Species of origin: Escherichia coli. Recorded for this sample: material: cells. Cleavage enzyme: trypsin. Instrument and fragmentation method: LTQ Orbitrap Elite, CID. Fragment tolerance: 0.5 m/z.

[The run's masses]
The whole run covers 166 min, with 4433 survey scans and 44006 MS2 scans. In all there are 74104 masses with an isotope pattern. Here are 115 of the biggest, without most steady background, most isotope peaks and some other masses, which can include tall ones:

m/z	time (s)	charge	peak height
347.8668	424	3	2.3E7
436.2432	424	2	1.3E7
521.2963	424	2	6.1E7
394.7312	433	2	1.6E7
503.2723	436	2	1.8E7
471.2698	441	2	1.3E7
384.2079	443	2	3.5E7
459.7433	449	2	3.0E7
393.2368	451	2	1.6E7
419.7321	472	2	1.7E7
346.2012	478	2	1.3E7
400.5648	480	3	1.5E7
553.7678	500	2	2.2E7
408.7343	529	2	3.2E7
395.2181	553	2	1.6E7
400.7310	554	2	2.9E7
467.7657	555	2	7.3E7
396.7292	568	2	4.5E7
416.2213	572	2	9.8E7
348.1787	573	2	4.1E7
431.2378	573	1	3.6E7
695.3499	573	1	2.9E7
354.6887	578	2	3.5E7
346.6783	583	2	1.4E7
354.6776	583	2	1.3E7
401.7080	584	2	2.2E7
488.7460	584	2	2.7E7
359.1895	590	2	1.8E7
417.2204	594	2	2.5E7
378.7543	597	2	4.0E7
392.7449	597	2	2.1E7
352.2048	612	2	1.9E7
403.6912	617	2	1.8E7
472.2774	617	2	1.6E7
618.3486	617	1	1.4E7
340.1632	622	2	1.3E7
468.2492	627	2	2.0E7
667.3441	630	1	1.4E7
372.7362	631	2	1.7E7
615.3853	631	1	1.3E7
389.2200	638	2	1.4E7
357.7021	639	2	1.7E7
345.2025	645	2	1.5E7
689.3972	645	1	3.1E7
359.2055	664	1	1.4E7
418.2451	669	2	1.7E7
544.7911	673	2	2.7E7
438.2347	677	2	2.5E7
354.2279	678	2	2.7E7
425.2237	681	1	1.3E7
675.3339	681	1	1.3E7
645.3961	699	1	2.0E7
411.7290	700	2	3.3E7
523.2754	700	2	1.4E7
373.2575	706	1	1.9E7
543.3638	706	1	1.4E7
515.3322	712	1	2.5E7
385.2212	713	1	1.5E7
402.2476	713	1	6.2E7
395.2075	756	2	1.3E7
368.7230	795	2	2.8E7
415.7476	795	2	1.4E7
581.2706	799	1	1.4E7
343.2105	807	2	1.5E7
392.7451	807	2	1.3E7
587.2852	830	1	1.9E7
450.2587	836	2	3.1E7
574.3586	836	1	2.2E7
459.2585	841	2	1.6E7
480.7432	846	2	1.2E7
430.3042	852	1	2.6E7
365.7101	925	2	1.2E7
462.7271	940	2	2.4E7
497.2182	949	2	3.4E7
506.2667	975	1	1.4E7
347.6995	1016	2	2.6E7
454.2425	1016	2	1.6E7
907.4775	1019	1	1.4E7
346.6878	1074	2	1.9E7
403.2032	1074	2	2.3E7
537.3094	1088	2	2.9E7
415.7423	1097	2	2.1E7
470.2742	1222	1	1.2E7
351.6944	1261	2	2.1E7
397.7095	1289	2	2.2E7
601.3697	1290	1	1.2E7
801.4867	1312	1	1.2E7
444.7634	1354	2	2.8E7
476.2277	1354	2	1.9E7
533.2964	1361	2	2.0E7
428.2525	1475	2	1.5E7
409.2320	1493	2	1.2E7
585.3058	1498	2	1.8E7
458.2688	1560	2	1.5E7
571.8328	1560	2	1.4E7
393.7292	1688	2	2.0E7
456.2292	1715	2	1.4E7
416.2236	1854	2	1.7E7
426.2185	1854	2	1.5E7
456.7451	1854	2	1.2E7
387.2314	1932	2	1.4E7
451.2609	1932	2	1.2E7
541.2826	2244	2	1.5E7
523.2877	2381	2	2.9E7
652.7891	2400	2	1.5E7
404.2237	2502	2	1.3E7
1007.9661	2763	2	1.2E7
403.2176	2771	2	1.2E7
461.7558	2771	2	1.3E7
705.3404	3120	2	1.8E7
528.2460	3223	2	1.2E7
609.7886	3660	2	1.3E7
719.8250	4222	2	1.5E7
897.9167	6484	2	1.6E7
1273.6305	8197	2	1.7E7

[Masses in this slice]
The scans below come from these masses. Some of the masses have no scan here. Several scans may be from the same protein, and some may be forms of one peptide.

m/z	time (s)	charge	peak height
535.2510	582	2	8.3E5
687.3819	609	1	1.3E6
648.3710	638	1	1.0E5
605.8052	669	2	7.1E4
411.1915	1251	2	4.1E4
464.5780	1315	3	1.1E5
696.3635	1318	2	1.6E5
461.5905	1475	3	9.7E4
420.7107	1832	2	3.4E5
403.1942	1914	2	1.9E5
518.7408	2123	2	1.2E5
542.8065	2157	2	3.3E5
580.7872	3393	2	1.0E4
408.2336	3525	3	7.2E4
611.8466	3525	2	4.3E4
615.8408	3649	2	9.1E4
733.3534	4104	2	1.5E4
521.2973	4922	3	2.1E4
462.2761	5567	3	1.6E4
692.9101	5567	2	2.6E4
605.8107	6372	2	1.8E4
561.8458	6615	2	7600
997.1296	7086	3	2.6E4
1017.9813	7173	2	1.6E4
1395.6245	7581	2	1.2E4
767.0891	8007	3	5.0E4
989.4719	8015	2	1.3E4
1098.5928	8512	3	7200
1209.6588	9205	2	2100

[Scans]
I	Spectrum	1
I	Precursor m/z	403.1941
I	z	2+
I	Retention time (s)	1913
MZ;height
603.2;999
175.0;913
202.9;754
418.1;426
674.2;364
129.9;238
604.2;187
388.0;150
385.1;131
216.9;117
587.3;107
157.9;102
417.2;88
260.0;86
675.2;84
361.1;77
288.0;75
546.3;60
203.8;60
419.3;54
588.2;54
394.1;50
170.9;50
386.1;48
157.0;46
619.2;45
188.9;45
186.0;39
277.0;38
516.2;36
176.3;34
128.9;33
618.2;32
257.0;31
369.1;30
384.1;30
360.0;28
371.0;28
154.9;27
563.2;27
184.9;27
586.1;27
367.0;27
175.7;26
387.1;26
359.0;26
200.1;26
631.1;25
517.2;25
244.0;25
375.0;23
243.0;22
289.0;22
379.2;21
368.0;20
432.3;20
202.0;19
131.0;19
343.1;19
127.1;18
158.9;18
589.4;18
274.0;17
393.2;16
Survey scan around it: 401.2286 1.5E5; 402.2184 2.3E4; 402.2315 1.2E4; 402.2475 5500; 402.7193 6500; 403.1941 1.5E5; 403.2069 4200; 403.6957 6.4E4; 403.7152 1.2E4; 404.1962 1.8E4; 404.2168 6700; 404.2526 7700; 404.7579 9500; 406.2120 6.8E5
Hits: {"MAGQGWR": "very high"}
Source protein: Acyl-coenzyme A dehydrogenase (fadE, Q47146)
Annotation: y1-H2O+ (157.0); y1-NH3+ (157.9); a2+ or y1+ (175.0); b2-H2O+ (184.9); b2+ (202.9); b3+ (260.0); y2-H2O+ (343.1); a4+ (360.0); y2+ (361.1); b4-NH3+ (371.0); b4+ (388.0); a5+ (417.2); y3+ (418.1); y4+ (546.3); y5-NH3+ (586.1); y5+ (603.2); y5+ iso1 (604.2); b6+ (631.1); y6+ (674.2); y6+ iso1 (675.2)

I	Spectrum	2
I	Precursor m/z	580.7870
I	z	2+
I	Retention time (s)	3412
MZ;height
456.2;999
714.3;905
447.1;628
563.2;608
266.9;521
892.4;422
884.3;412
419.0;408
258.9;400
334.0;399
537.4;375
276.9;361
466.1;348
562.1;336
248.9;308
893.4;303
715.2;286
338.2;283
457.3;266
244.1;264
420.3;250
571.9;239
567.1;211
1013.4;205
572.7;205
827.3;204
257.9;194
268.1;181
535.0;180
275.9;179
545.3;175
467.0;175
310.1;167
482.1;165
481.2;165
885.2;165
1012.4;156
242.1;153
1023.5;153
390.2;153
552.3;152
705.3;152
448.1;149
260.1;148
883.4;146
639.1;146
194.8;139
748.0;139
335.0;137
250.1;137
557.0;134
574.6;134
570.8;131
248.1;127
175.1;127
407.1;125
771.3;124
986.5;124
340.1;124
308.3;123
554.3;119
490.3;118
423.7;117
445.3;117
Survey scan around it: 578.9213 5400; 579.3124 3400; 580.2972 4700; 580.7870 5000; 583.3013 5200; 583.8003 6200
Hits: {"M[+15.9949]EGIEEPLAR": "very high"}
Source protein: Acyl-coenzyme A dehydrogenase (fadE, Q47146)
Annotation: y1+ (175.1); a2+ (248.9); b2-H2O+ (258.9); b2+ (276.9); b3+ (334.0); b4+ (447.1); b4+ iso1 (448.1); y4+ (456.2); y4+ iso1 (457.3); prec-H2O++ (571.9); b6+ (705.3); y6+ (714.3); y6+ iso1 (715.2); y7+ (827.3); y8+ (884.3); y8+ iso1 (885.2); b9+ (986.5); y9+ (1013.4)

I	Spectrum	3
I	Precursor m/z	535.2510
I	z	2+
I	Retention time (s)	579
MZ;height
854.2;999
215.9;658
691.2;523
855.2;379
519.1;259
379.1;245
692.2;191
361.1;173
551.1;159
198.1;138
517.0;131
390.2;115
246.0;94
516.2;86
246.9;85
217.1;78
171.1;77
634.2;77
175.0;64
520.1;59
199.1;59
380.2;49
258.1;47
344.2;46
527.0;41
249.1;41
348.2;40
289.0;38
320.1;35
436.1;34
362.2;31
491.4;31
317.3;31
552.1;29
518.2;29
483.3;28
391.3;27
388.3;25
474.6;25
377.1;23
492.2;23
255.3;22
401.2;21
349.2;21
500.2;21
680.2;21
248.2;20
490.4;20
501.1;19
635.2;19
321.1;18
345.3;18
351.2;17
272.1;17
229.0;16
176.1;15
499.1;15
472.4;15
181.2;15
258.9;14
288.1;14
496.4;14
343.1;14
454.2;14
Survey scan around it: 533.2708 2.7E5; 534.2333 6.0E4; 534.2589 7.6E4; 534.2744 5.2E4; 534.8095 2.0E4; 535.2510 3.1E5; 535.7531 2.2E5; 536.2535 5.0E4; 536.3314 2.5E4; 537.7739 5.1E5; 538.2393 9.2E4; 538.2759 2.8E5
Hits: {"SKYGDETNR": "very high"}
Source protein: Ferrienterobactin receptor (fepA, P05825)
Annotation: y1+ (175.0); b2-H2O+ (198.1); b2+ (215.9); y2+ (289.0); b3-H2O+ (361.1); b3+ (379.1); b3+ iso1 (380.2); y3+ (390.2); y3+ iso1 (391.3); b4+ (436.1); y4+ (519.1); y4+ iso1 (520.1); b5+ (551.1); b5+ iso1 (552.1); y5+ (634.2); y5+ iso1 (635.2); b6+ (680.2); y6+ (691.2); y6+ iso1 (692.2); y7+ (854.2); y7+ iso1 (855.2)

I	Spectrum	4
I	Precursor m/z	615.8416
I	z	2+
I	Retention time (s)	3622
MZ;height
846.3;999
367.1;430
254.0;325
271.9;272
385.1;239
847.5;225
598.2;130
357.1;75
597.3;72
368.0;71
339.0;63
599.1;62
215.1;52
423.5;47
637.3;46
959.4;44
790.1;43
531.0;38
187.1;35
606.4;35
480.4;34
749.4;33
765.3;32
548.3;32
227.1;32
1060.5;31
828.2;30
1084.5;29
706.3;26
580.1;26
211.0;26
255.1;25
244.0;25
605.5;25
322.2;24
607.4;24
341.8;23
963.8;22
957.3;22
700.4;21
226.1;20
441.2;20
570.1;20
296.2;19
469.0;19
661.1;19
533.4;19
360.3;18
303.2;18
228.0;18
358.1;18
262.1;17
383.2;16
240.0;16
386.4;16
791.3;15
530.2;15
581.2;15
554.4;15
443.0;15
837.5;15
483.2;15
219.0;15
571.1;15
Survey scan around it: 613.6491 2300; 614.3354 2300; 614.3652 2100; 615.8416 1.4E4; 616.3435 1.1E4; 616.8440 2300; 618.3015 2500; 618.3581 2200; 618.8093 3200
Hits: {"GITLPSNSTGGVK": "very high"}
Source protein: Acyl-coenzyme A dehydrogenase (fadE, Q47146)
Annotation: a3+ (244.0); b3-H2O+ (254.0); b3+ (271.9); a4+ (357.1); b4-H2O+ (367.1); b4-H2O+ iso1 (368.0); b4+ (385.1); y10++ (480.4); y6+ (548.3); y8+ (749.4); y9-H2O+ (828.2); y9+ (846.3); a11+ (957.3); y10+ (959.4); y11+ (1060.5); b12+ (1084.5)

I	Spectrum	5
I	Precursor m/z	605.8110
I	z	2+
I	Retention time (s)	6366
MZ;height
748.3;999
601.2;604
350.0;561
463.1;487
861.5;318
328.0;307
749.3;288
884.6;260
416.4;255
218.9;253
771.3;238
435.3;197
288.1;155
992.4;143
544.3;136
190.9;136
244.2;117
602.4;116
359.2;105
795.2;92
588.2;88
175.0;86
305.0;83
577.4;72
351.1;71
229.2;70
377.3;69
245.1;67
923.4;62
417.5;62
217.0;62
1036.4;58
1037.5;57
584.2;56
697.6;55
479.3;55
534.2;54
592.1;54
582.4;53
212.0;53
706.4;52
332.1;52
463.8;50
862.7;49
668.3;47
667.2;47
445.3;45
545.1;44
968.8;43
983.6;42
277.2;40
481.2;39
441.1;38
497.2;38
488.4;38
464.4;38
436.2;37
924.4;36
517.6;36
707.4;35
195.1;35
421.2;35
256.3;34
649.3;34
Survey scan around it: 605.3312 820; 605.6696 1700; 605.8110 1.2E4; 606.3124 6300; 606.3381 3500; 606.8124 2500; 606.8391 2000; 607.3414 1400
Hits: {"SMMIFGQGAIR": "very high"}
Source protein: Acyl-coenzyme A dehydrogenase (fadE, Q47146)
Annotation: y1+ (175.0); a2+ (190.9); b2+ (218.9); y2+ (288.1); b3-H2O+ (332.1); b3+ (350.0); b3+ iso1 (351.1); y3+ (359.2); y4+ (416.4); y4+ iso1 (417.5); b4+ (463.1); y5+ (544.3); y5+ iso1 (545.1); y6-NH3+ (584.2); b5-H2O+ (592.1); y6+ (601.2); y6+ iso1 (602.4); b6-H2O+ (649.3); b6+ (667.2); y7+ (748.3); y7+ iso1 (749.3); b7+ (795.2); y8+ (861.5); y8+ iso1 (862.7); b9+ (923.4); b9+ iso1 (924.4); y9+ (992.4); b10+ (1036.4)

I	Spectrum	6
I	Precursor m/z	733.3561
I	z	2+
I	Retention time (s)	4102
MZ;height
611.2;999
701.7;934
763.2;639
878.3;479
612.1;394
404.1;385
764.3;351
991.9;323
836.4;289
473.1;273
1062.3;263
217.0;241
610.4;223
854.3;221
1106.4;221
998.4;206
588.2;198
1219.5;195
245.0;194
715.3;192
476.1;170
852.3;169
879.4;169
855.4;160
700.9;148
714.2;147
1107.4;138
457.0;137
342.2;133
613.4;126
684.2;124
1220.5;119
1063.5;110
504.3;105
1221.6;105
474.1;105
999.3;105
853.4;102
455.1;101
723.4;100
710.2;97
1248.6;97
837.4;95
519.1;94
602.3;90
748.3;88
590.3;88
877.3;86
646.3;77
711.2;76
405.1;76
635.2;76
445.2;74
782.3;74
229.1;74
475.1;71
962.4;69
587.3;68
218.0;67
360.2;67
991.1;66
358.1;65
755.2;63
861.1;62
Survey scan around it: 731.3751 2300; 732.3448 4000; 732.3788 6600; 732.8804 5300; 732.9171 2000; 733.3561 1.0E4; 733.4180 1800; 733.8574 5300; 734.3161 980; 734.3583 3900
Hits: {"RM[+15.9949]AEMIQADWAK": "moderate", "RMAEM[+15.9949]IQADWAK": "very low"}
The fragments leave the site open.
Source protein: Dipeptide-binding protein (dppA, P23847)
Annotation, assuming the first: b3-NH3+ (358.1); y3+ (404.1); y3+ iso1 (405.1); a4+ (476.1); b4+ (504.3); y4+ (519.1); y5+ (590.3); b5+ (635.2); y11-H2O++ (646.3); b6+ (748.3); y8+ (962.4); b9+ (1062.3); b10+ (1248.6)

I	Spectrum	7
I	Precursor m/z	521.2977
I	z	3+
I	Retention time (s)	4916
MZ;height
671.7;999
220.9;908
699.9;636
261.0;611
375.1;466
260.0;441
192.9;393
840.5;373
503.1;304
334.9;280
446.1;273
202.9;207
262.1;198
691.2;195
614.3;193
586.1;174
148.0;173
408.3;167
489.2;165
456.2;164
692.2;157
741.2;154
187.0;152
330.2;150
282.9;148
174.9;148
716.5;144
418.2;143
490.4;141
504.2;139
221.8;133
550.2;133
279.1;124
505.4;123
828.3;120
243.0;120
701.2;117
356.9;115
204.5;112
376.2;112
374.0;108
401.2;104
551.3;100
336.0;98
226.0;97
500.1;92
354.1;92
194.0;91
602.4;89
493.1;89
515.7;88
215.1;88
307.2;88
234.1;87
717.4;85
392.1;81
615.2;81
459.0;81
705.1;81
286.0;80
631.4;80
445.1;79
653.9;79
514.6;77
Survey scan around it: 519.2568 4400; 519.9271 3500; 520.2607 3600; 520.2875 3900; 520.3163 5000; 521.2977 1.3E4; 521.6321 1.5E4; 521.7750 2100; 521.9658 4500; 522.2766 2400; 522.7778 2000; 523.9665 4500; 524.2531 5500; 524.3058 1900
Hits: {"YGNGAAGGVVNIITKK": "very high"}
Source protein: Ferrienterobactin receptor (fepA, P05825)
Annotation: a2+ (192.9); b2-H2O+ (202.9); b2+ (220.9); b3+ (334.9); b4-H2O+ or b9++ (374.0); b4-NH3+ (375.1); b4+ (392.1); y7++ (408.3); b5-H2O+ (445.1); y4+ (489.2); y10++ (514.6); y11++ (550.2); y5+ (602.4); y13++ (614.3); y14++ (671.7); y15++ (699.9); y6+ (716.5); y6+ iso1 (717.4)

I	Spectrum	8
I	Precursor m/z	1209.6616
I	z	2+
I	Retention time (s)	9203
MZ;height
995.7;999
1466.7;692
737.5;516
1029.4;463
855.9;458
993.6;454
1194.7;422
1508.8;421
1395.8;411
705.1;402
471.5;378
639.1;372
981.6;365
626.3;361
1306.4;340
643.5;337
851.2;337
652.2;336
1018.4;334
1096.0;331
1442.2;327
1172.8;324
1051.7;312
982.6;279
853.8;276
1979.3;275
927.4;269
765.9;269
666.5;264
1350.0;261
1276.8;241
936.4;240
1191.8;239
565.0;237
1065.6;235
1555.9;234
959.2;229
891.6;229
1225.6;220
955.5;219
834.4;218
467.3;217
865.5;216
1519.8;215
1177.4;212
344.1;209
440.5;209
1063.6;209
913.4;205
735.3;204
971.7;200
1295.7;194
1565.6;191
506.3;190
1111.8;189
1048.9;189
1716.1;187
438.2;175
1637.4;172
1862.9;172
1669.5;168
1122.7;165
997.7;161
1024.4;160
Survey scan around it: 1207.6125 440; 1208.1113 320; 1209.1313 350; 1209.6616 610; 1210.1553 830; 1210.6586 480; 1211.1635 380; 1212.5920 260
Hits: no reliable match

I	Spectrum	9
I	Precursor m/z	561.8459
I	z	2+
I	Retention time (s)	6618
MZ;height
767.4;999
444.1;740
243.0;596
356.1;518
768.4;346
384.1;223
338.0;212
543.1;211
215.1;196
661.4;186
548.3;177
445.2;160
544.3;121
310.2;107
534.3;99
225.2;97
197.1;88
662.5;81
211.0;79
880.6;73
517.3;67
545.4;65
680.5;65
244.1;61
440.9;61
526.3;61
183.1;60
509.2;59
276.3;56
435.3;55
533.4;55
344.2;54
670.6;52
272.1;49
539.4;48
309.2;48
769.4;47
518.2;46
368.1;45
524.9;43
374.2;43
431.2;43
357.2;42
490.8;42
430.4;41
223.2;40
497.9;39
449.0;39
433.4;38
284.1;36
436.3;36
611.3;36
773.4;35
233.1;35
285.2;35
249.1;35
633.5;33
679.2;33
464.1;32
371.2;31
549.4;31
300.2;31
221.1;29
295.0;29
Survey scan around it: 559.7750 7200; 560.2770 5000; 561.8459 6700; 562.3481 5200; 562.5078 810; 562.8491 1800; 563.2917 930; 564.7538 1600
Hits: {"ELLPLIPAEK": "very high"}
Source protein: 3'-5' ssDNA/RNA exonuclease TatD (tatD, P27859)
Annotation: a2+ (215.1); b2-H2O+ (225.2); b2+ (243.0); b3-H2O+ (338.0); b3+ (356.1); b3+ iso1 (357.2); y7++ (384.1); b4-H2O+ (435.3); y4+ (444.1); y4+ iso1 (445.2); b5-H2O+ (548.3); b5-H2O+ iso1 (549.4); b6-H2O+ (661.4); b6-H2O+ iso1 (662.5); b6+ (679.2); y7+ (767.4); y7+ iso1 (768.4); y8+ (880.6)

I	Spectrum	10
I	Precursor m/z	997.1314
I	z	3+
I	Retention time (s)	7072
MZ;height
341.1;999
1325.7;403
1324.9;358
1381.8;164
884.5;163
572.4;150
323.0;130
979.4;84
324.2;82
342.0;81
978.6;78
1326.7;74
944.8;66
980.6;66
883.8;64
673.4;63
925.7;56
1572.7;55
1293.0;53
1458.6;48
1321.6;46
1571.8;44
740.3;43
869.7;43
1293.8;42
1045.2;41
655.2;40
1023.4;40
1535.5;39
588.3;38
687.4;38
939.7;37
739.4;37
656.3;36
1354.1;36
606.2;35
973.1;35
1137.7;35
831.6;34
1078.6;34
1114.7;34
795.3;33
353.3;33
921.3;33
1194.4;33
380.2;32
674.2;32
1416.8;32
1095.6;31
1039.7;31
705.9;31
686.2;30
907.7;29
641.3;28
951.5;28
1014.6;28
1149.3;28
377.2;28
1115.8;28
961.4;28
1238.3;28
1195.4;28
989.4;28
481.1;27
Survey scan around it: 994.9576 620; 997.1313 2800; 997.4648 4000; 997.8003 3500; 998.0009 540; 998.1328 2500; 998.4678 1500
Hits: {"NLIPPTM[+15.9949]WGYNDDVQDYTYDPEKAK": "high"}
Source protein: Dipeptide-binding protein (dppA, P23847)
Annotation: b3-H2O+ (323.0); b3+ (341.1); y5+ (572.4); y6+ (687.4); y9+ (1114.7); y9+ iso1 (1115.8); y22++ (1324.9); y23++ (1381.8); y13+ (1571.8)

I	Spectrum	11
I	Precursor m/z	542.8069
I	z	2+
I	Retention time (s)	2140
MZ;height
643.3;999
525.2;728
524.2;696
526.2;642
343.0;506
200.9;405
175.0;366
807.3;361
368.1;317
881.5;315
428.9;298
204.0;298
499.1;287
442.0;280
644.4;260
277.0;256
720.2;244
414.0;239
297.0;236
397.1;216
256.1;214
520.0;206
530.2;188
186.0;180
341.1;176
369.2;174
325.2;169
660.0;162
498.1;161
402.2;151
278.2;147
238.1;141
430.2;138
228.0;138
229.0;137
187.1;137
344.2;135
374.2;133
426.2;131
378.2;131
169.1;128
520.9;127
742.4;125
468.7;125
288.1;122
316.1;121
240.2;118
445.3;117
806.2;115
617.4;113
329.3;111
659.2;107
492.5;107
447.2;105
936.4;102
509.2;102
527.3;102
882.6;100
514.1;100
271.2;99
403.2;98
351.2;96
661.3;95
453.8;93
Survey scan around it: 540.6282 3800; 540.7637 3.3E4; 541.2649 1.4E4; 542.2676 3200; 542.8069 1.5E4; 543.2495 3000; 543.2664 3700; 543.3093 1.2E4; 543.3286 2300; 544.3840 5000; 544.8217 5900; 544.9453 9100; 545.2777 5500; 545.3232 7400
Hits: {"ISDLVDGPLR": "low"}
Source protein: Tail fiber component of prophage CP-933T (Z2987, Q8XBE8), if the peptide is right
Annotation: y1+ (175.0); b2+ (200.9); y2+ or a3+ (288.1); b3+ (316.1); y3-NH3+ (368.1); b4+ (428.9); y4+ (442.0); b6+ (643.3); b6+ iso1 (644.4)

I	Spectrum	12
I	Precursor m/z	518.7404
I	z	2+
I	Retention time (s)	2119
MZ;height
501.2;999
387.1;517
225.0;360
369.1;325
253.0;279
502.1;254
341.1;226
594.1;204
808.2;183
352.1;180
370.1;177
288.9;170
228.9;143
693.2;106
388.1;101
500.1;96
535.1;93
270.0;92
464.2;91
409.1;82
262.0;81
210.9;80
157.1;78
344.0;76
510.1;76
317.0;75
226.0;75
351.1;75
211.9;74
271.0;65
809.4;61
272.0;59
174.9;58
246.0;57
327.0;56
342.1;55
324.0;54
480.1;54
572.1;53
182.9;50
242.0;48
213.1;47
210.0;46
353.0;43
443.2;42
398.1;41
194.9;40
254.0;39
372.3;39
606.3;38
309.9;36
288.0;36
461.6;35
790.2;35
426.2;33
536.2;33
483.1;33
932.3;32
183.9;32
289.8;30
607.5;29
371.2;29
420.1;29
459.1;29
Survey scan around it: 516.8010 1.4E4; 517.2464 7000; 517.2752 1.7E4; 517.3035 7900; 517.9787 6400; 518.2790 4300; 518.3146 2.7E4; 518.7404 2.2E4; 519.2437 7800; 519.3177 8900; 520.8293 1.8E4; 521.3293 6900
Hits: {"NNDVNAFDK": "very high"}
Source protein: Acyl-coenzyme A dehydrogenase (fadE, Q47146)
Annotation: b2-H2O+ (210.9); b2+ (228.9); y2+ (262.0); b3-NH3+ (327.0); b3+ (344.0); y3+ (409.1); b4+ (443.2); y4+ (480.1); y5+ (594.1); y6+ (693.2); y7-H2O+ (790.2); y7+ (808.2); y7+ iso1 (809.4)

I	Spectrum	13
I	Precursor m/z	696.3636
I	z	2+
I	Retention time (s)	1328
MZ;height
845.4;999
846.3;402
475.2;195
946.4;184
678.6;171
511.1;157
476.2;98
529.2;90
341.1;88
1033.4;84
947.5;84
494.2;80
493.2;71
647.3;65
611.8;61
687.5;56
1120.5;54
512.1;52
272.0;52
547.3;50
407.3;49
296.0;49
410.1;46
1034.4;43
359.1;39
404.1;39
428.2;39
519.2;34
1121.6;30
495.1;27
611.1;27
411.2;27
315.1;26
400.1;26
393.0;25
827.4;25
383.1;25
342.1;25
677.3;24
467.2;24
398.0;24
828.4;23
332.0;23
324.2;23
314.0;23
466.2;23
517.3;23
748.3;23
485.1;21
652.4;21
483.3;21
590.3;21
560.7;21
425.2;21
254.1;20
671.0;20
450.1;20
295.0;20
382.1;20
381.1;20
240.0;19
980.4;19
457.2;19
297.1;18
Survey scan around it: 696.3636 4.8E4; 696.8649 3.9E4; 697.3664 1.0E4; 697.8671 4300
Hits: {"GLTSSTPTGDATKR": "very high"}
Source protein: Acyl-coenzyme A dehydrogenase (fadE, Q47146)
Annotation: b3-H2O+ (254.1); b3+ (272.0); b4-H2O+ (341.1); b4+ (359.1); y3+ (404.1); b5-H2O+ (428.2); y4-H2O+ (457.2); y4+ (475.2); y10++ (517.3); a6+ (519.2); b6-H2O+ (529.2); b6+ (547.3); y11++ (560.7); y5+ (590.3); y6+ (647.3); y7+ (748.3); y8-H2O+ (827.4); y8+ (845.4); y8+ iso1 (846.3); y9+ (946.4); y9+ iso1 (947.5); y10+ (1033.4); y10+ iso1 (1034.4); y11+ (1120.5); y11+ iso1 (1121.6)

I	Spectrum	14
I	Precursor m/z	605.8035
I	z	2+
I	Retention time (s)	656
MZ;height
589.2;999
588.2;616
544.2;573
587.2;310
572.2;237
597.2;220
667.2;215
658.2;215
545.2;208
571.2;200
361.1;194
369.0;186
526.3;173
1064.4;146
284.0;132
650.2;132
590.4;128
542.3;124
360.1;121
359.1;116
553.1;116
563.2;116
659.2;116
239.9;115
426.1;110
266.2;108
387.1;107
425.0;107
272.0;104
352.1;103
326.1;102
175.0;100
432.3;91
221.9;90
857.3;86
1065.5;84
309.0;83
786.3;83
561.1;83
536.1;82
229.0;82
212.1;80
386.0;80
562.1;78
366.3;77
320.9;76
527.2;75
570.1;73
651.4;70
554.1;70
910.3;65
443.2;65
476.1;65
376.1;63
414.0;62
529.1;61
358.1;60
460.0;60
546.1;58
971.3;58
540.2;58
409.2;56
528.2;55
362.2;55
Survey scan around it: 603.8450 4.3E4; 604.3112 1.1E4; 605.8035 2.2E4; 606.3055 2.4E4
Hits: {"[-17.0265]-QKNAQNPYHK": "very high"}
Source protein: Dipeptide-binding protein (dppA, P23847)
Annotation: a2+ (212.1); b2-H2O+ (221.9); b2+ (239.9); y2+ (284.0); a3+ (326.1); b4+ (425.0); y4-H2O+ (526.3); b5-NH3+ (536.1); y4+ (544.2); y4+ iso1 (545.2); b5+ (553.1); b6-NH3+ (650.2); b6-NH3+ iso1 (651.4); y5+ (658.2); y5+ iso1 (659.2); b6+ (667.2); y6+ (786.3); y7+ (857.3); b8-NH3+ (910.3); y8+ (971.3); b9+ (1064.4); b9+ iso1 (1065.5)

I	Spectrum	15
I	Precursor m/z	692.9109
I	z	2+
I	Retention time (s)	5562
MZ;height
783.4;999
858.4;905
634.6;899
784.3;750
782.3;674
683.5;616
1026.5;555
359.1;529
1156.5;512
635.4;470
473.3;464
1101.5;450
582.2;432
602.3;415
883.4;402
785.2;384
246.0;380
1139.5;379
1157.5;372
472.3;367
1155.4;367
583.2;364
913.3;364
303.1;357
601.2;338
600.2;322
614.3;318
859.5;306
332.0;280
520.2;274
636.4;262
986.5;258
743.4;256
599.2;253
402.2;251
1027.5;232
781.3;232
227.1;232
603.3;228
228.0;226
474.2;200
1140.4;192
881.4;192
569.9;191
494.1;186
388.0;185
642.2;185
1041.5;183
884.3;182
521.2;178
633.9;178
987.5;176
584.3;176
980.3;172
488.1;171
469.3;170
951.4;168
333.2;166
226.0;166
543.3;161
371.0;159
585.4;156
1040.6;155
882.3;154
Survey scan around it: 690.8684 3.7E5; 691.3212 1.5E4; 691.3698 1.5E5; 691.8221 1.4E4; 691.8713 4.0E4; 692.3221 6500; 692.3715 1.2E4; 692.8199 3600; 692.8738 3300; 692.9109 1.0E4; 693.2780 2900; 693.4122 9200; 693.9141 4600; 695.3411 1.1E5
Hits: {"GLIDKDEAAILVK": "very high"}
Source protein: Acyl-coenzyme A dehydrogenase (fadE, Q47146)
Annotation: y2+ (246.0); y3+ (359.1); a4+ (371.0); y4+ (472.3); y5+ (543.3); y6+ (614.3); b6+ (642.2); prec-H2O++ (683.5); y7+ (743.4); y8+ (858.4); y8+ iso1 (859.5); b9+ (913.3); y9+ (986.5); y9+ iso1 (987.5); b10+ (1026.5); b10+ iso1 (1027.5); y10+ (1101.5); b11+ (1139.5); b11+ iso1 (1140.4)

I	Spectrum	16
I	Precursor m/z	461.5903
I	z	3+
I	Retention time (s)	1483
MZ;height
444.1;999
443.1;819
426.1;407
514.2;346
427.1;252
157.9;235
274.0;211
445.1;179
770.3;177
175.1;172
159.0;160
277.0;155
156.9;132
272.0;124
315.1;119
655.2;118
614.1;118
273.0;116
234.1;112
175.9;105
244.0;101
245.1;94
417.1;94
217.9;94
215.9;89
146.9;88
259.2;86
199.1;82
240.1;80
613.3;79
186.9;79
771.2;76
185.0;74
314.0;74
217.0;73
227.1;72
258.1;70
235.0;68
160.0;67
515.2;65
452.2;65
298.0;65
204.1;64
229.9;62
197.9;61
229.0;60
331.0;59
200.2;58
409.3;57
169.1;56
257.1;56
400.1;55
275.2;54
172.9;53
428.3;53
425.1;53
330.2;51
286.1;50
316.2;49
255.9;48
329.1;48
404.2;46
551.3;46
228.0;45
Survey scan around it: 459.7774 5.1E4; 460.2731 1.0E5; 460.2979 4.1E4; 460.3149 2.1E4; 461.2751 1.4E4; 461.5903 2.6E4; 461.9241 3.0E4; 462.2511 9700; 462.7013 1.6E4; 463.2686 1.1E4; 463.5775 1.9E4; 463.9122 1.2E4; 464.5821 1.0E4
Hits: {"GVNRLDDVNRPK": "very high"}
Source protein: CDP-diacylglycerol--serine O-phosphatidyltransferase PssA (pssA, P23830)
Annotation: y1+ (146.9); b2+ (156.9); y2+ (244.0); y3+ (400.1); b8-H2O++ (426.1); y4+ (514.2); y4+ iso1 (515.2); y5+ (613.3); y10++ (614.1); b6+ (655.2); b7+ (770.3); b7+ iso1 (771.2)

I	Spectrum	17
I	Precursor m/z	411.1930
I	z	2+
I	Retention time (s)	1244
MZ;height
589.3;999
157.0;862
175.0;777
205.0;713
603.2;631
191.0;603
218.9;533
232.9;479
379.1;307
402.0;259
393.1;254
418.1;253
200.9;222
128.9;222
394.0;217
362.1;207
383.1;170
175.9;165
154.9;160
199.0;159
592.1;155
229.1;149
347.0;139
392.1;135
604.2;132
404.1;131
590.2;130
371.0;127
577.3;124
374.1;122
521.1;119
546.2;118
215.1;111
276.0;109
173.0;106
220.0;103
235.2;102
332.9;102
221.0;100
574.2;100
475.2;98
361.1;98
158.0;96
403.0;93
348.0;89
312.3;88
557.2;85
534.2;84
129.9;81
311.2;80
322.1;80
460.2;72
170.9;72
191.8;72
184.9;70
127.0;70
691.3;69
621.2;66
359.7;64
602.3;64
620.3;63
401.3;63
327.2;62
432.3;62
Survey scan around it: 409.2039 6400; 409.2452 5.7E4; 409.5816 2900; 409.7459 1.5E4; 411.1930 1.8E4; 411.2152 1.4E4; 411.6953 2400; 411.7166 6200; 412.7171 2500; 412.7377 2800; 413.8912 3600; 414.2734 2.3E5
Relative to scan 1, the neutral mass is about 16.00 Da heavier. The peaks in common include that scan's y2+, y3+, y4+ and y5+. Shifted by that mass: that scan's b2+ to 218.9, b3+ to 276.0, b4+ to 404.1.
Hits: {"M[+15.9949]AGQGWR": "very high"}
Source protein: Acyl-coenzyme A dehydrogenase (fadE, Q47146)
Annotation: y1-H2O+ (157.0); y1+ (175.0); a2+ (191.0); b2-H2O+ (200.9); b2+ (218.9); b3+ (276.0); y2+ (361.1); prec-H2O++ (402.0); b4+ (404.1); y3+ (418.1); y4+ (546.2); y5+ (603.2); y5+ iso1 (604.2)

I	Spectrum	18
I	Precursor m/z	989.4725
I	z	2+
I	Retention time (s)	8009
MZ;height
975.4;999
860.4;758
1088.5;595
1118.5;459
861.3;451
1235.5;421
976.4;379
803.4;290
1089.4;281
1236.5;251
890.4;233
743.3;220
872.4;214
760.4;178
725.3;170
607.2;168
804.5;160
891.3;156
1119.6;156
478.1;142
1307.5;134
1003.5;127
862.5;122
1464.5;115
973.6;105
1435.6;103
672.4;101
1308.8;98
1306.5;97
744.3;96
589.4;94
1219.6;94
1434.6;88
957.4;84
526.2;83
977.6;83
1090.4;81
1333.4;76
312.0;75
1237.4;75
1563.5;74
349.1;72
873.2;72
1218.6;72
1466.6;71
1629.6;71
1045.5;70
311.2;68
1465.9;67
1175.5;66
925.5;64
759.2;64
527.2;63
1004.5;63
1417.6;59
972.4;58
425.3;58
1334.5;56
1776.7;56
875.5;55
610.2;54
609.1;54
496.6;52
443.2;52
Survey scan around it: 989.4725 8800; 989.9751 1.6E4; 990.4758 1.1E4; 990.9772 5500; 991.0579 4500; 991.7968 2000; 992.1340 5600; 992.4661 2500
Hits: {"LTAEEQAFLDGPVEEACR": "very high"}
Source protein: Acyl-coenzyme A dehydrogenase (fadE, Q47146)
Annotation: y3+ (349.1); y4+ (478.1); b5-H2O+ (526.2); y5+ (607.2); b6+ (672.4); b7-H2O+ (725.3); b7+ (743.3); b7+ iso1 (744.3); y7+ (803.4); y7+ iso1 (804.5); y8+ (860.4); y8+ iso1 (861.3); b8-H2O+ (872.4); b8-H2O+ iso1 (873.2); b8+ (890.4); b8+ iso1 (891.3); y9-H2O+ (957.4); y9+ (975.4); y9+ iso1 (976.4); b9+ (1003.5); b9+ iso1 (1004.5); y10+ (1088.5); y10+ iso1 (1089.4); b10+ (1118.5); b10+ iso1 (1119.6); b11+ (1175.5); y11-NH3+ (1218.6); y11+ (1235.5); y11+ iso1 (1236.5); y12+ (1306.5); y13-NH3+ (1417.6); y13+ (1434.6); y14+ (1563.5); b15+ (1629.6)

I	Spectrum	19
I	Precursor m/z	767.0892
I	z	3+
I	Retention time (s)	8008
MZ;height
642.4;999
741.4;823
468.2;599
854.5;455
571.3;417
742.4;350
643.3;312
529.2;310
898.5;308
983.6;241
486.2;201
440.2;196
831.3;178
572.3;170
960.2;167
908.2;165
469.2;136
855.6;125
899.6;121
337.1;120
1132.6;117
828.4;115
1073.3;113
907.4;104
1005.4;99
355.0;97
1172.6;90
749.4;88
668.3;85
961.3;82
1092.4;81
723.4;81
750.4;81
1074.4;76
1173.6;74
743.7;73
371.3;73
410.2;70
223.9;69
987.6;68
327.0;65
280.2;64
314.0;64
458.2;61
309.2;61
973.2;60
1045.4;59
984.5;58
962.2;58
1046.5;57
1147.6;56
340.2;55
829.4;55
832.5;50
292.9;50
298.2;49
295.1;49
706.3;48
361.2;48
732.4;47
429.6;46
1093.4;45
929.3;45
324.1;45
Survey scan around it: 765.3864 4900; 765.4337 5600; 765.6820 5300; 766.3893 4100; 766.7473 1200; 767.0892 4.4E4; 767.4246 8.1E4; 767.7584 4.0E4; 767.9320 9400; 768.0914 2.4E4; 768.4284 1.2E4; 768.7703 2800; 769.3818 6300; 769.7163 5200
Hits: {"GPSIMPGGQKEAYELVAPILTK": "high"}
Source protein: 6-phosphogluconate dehydrogenase, decarboxylating (gnd, P00350)
Annotation: b4-H2O+ (337.1); y3+ (361.2); y7++ (371.3); a5+ (458.2); b5-H2O+ (468.2); b5-H2O+ iso1 (469.2); b5+ (486.2); y5+ (571.3); y5+ iso1 (572.3); y6+ (642.4); y6+ iso1 (643.3); b14++ or y7-H2O+ (723.4); y7+ (741.4); y7+ iso1 (742.4); y8+ (854.5); y8+ iso1 (855.6); y17-H2O++ (898.5); y17++ (907.4); y18++ (973.2); y9+ (983.6); y9+ iso1 (984.5); y20++ (1073.3)

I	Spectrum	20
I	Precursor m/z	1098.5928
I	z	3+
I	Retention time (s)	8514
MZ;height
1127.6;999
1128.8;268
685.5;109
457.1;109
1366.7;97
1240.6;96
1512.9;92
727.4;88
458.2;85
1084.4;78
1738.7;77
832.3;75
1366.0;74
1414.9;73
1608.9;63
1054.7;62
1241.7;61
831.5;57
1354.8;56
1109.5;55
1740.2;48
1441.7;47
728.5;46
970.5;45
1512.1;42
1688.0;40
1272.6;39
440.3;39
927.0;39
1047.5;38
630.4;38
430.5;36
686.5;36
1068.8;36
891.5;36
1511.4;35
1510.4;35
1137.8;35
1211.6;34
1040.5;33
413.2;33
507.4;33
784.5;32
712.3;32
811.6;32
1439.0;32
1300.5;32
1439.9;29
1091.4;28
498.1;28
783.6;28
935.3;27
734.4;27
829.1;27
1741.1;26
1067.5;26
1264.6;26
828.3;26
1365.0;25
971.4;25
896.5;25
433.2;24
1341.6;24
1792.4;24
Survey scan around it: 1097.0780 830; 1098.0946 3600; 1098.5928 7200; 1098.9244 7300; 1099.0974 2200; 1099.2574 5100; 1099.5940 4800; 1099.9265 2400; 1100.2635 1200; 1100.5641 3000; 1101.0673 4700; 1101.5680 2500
Hits: {"LSDPEKLLGGAEDLGITC[+57.0215]ALIPTTTPGVEIGR": "high"}
Source protein: Acyl-coenzyme A dehydrogenase (fadE, Q47146)
Annotation: b4+ (413.2); y4-NH3+ (457.1); y6+ (630.4); y7+ (727.4); y7+ iso1 (728.5); b7+ (783.6); y8+ (828.3); b8+ (896.5); y11+ (1127.6); y12+ (1240.6); y12+ iso1 (1241.7); b16+ (1608.9)

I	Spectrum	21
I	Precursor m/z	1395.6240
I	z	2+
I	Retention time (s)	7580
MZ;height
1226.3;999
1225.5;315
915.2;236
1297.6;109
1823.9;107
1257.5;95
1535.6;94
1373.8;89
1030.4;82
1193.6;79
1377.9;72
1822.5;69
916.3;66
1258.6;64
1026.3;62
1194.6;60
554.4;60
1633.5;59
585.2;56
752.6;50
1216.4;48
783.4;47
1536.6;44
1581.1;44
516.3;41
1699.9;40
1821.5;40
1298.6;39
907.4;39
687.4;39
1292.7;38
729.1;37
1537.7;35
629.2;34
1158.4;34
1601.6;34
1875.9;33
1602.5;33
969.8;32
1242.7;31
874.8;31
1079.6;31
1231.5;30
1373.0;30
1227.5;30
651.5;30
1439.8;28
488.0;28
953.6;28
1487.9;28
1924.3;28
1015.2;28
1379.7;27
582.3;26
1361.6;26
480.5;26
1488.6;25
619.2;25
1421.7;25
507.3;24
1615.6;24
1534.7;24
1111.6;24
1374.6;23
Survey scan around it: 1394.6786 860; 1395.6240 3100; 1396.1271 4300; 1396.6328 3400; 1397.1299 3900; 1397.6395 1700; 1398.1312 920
Compared with scan 10, this peptide measures about 199.14 Da lighter. Shifted by that mass, divided by the ion's charge: that scan's y6+ to 488.0 (y4+ here), y9+ to 915.2 (y7+ here), y22++ to 1225.5 (y20++ here).
Hits: {"NLIPPTM[+15.9949]WGYNDDVQDYTYDPEK": "very high"}
Source protein: Dipeptide-binding protein (dppA, P23847)
Annotation: y4+ (488.0); a5+ (507.3); b6-NH3+ (619.2); b7+ (783.4); y7+ (915.2); y7+ iso1 (916.3); b9+ (1026.3); y8+ (1030.4); y9+ (1158.4); y20++ (1225.5); y10+ (1257.5); y10+ iso1 (1258.6); y13+ (1601.6); y13+ iso1 (1602.5); b14-NH3+ (1615.6); b16+ (1875.9)

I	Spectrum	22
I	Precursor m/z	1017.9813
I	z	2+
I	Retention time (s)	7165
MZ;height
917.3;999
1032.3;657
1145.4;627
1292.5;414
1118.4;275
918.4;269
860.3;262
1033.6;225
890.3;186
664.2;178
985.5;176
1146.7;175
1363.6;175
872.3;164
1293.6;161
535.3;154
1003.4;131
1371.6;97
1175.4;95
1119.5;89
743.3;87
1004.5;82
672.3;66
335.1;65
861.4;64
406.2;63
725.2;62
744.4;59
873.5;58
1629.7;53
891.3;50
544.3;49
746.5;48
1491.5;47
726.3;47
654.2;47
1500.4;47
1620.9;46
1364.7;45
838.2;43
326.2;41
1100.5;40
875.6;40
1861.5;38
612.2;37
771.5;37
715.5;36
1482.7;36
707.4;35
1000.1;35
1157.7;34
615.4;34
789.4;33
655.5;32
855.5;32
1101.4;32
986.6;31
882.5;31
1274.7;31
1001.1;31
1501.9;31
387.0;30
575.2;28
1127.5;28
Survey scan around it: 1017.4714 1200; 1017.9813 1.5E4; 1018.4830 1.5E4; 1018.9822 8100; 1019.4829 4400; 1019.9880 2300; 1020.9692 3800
Compared with scan 18, this peptide measures about 57.02 Da heavier. Shared peaks include that scan's b6+, b7+, b8+, b9+, b10+, b11+ and b15+. Shifted by that mass: that scan's y3+ to 406.2, y4+ to 535.3, y5+ to 664.2, y7+ to 860.3, y8+ to 917.3.
Hits: {"LTAEEQAFLDGPVEEAC[+57.0215]R": "very high"}
Source protein: Acyl-coenzyme A dehydrogenase (fadE, Q47146)
Annotation: y2+ (335.1); y3+ (406.2); y4+ (535.3); b5+ (544.3); b6-H2O+ (654.2); y5+ (664.2); b6+ (672.3); b7-H2O+ (725.2); b7+ (743.3); y13++ (746.5); y7+ (860.3); y7+ iso1 (861.4); b8-H2O+ (872.3); b8-H2O+ iso1 (873.5); b8+ (890.3); b8+ iso1 (891.3); y8+ (917.3); y8+ iso1 (918.4); b9-H2O+ (985.5); b9-H2O+ iso1 (986.6); b9+ (1003.4); b9+ iso1 (1004.5); y9+ (1032.3); b10-H2O+ (1100.5); b10+ (1118.4); b10+ iso1 (1119.5); y10-H2O+ (1127.5); y10+ (1145.4); b11+ (1175.4); y11+ (1292.5); y11+ iso1 (1293.6); y12+ (1363.6); y12+ iso1 (1364.7); b13+ (1371.6); b14-H2O+ (1482.7); y13+ (1491.5); b15+ (1629.7)

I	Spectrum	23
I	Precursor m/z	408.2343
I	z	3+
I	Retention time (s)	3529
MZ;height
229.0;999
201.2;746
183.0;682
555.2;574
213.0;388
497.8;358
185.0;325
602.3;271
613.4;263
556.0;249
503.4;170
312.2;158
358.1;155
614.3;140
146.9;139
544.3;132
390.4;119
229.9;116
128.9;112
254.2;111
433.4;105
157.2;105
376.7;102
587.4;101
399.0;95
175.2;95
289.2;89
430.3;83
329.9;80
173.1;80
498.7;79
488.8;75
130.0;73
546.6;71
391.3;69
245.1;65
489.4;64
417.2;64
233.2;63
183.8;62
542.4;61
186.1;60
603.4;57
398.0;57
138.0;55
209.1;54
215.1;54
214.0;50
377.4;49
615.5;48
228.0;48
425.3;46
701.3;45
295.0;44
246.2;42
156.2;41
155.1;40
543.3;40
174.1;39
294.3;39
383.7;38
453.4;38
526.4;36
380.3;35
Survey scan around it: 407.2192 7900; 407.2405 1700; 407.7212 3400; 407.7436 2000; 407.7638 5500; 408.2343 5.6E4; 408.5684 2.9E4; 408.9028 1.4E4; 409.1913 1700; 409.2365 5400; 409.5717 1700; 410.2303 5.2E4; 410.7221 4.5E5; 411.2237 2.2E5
Hits: {"LDELAHNALVK": "very high"}
Source protein: Acyl-coenzyme A dehydrogenase (fadE, Q47146)
Annotation: y1+ (146.9); a2+ (201.2); b2+ (229.0); b3+ (358.1); y7++ (376.7); y4+ (430.3); y8++ (433.4); y9++ (497.8); b5+ (542.4); y5+ (544.3); y10++ (555.2)

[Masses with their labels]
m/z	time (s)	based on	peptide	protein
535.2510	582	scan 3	SKYGDETNR	fepA
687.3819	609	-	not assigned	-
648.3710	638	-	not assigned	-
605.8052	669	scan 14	[-17.0265]-QKNAQNPYHK	dppA
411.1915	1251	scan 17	M[+15.9949]AGQGWR	fadE
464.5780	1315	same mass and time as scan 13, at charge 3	GLTSSTPTGDATKR	fadE
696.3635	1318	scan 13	GLTSSTPTGDATKR	fadE
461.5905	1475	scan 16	GVNRLDDVNRPK	pssA
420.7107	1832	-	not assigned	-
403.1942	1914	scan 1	MAGQGWR	fadE
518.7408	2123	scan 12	NNDVNAFDK	fadE
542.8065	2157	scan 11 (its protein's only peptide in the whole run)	ISDLVDGPLR (only a guess)	Tail fiber component of prophage CP-933T (Q8XBE8), if the peptide is right (rests on one peptide)
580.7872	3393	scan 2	M[+15.9949]EGIEEPLAR	fadE
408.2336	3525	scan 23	LDELAHNALVK	fadE
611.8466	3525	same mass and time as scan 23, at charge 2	LDELAHNALVK	fadE
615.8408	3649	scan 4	GITLPSNSTGGVK	fadE
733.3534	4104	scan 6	RM[+15.9949]AEMIQADWAK (site uncertain)	dppA
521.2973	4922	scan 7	YGNGAAGGVVNIITKK	fepA
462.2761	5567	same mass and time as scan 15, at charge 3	GLIDKDEAAILVK	fadE
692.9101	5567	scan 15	GLIDKDEAAILVK	fadE
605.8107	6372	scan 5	SMMIFGQGAIR	fadE
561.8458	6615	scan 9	ELLPLIPAEK	tatD
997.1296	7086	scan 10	NLIPPTM[+15.9949]WGYNDDVQDYTYDPEKAK	dppA
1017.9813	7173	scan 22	LTAEEQAFLDGPVEEAC[+57.0215]R	fadE
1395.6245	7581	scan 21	NLIPPTM[+15.9949]WGYNDDVQDYTYDPEK	dppA
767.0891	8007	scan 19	GPSIMPGGQKEAYELVAPILTK	gnd
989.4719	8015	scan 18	LTAEEQAFLDGPVEEACR	fadE
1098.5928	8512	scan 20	LSDPEKLLGGAEDLGITC[+57.0215]ALIPTTTPGVEIGR	fadE
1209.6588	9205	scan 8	not assigned	-

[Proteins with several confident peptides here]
- Scans 1, 2, 4, 5, 12, 13, 15, 17, 18, 20, 22 and 23: 10 peptides of Acyl-coenzyme A dehydrogenase (fadE, Q47146). These scans cover residues 120-137, 295-326, 358-364, 375-387, 410-419, 505-515, 529-537, 561-574 and 755-778 of its 814 residues.
- Scans 3 and 7: 2 peptides of Ferrienterobactin receptor (fepA, P05825). These scans cover residues 155-170 and 297-305 of its 746 residues.
- Scans 6, 10, 14 and 21: 4 peptides of Dipeptide-binding protein (dppA, P23847). These scans cover residues 125-134, 336-360 and 391-402 of its 535 residues.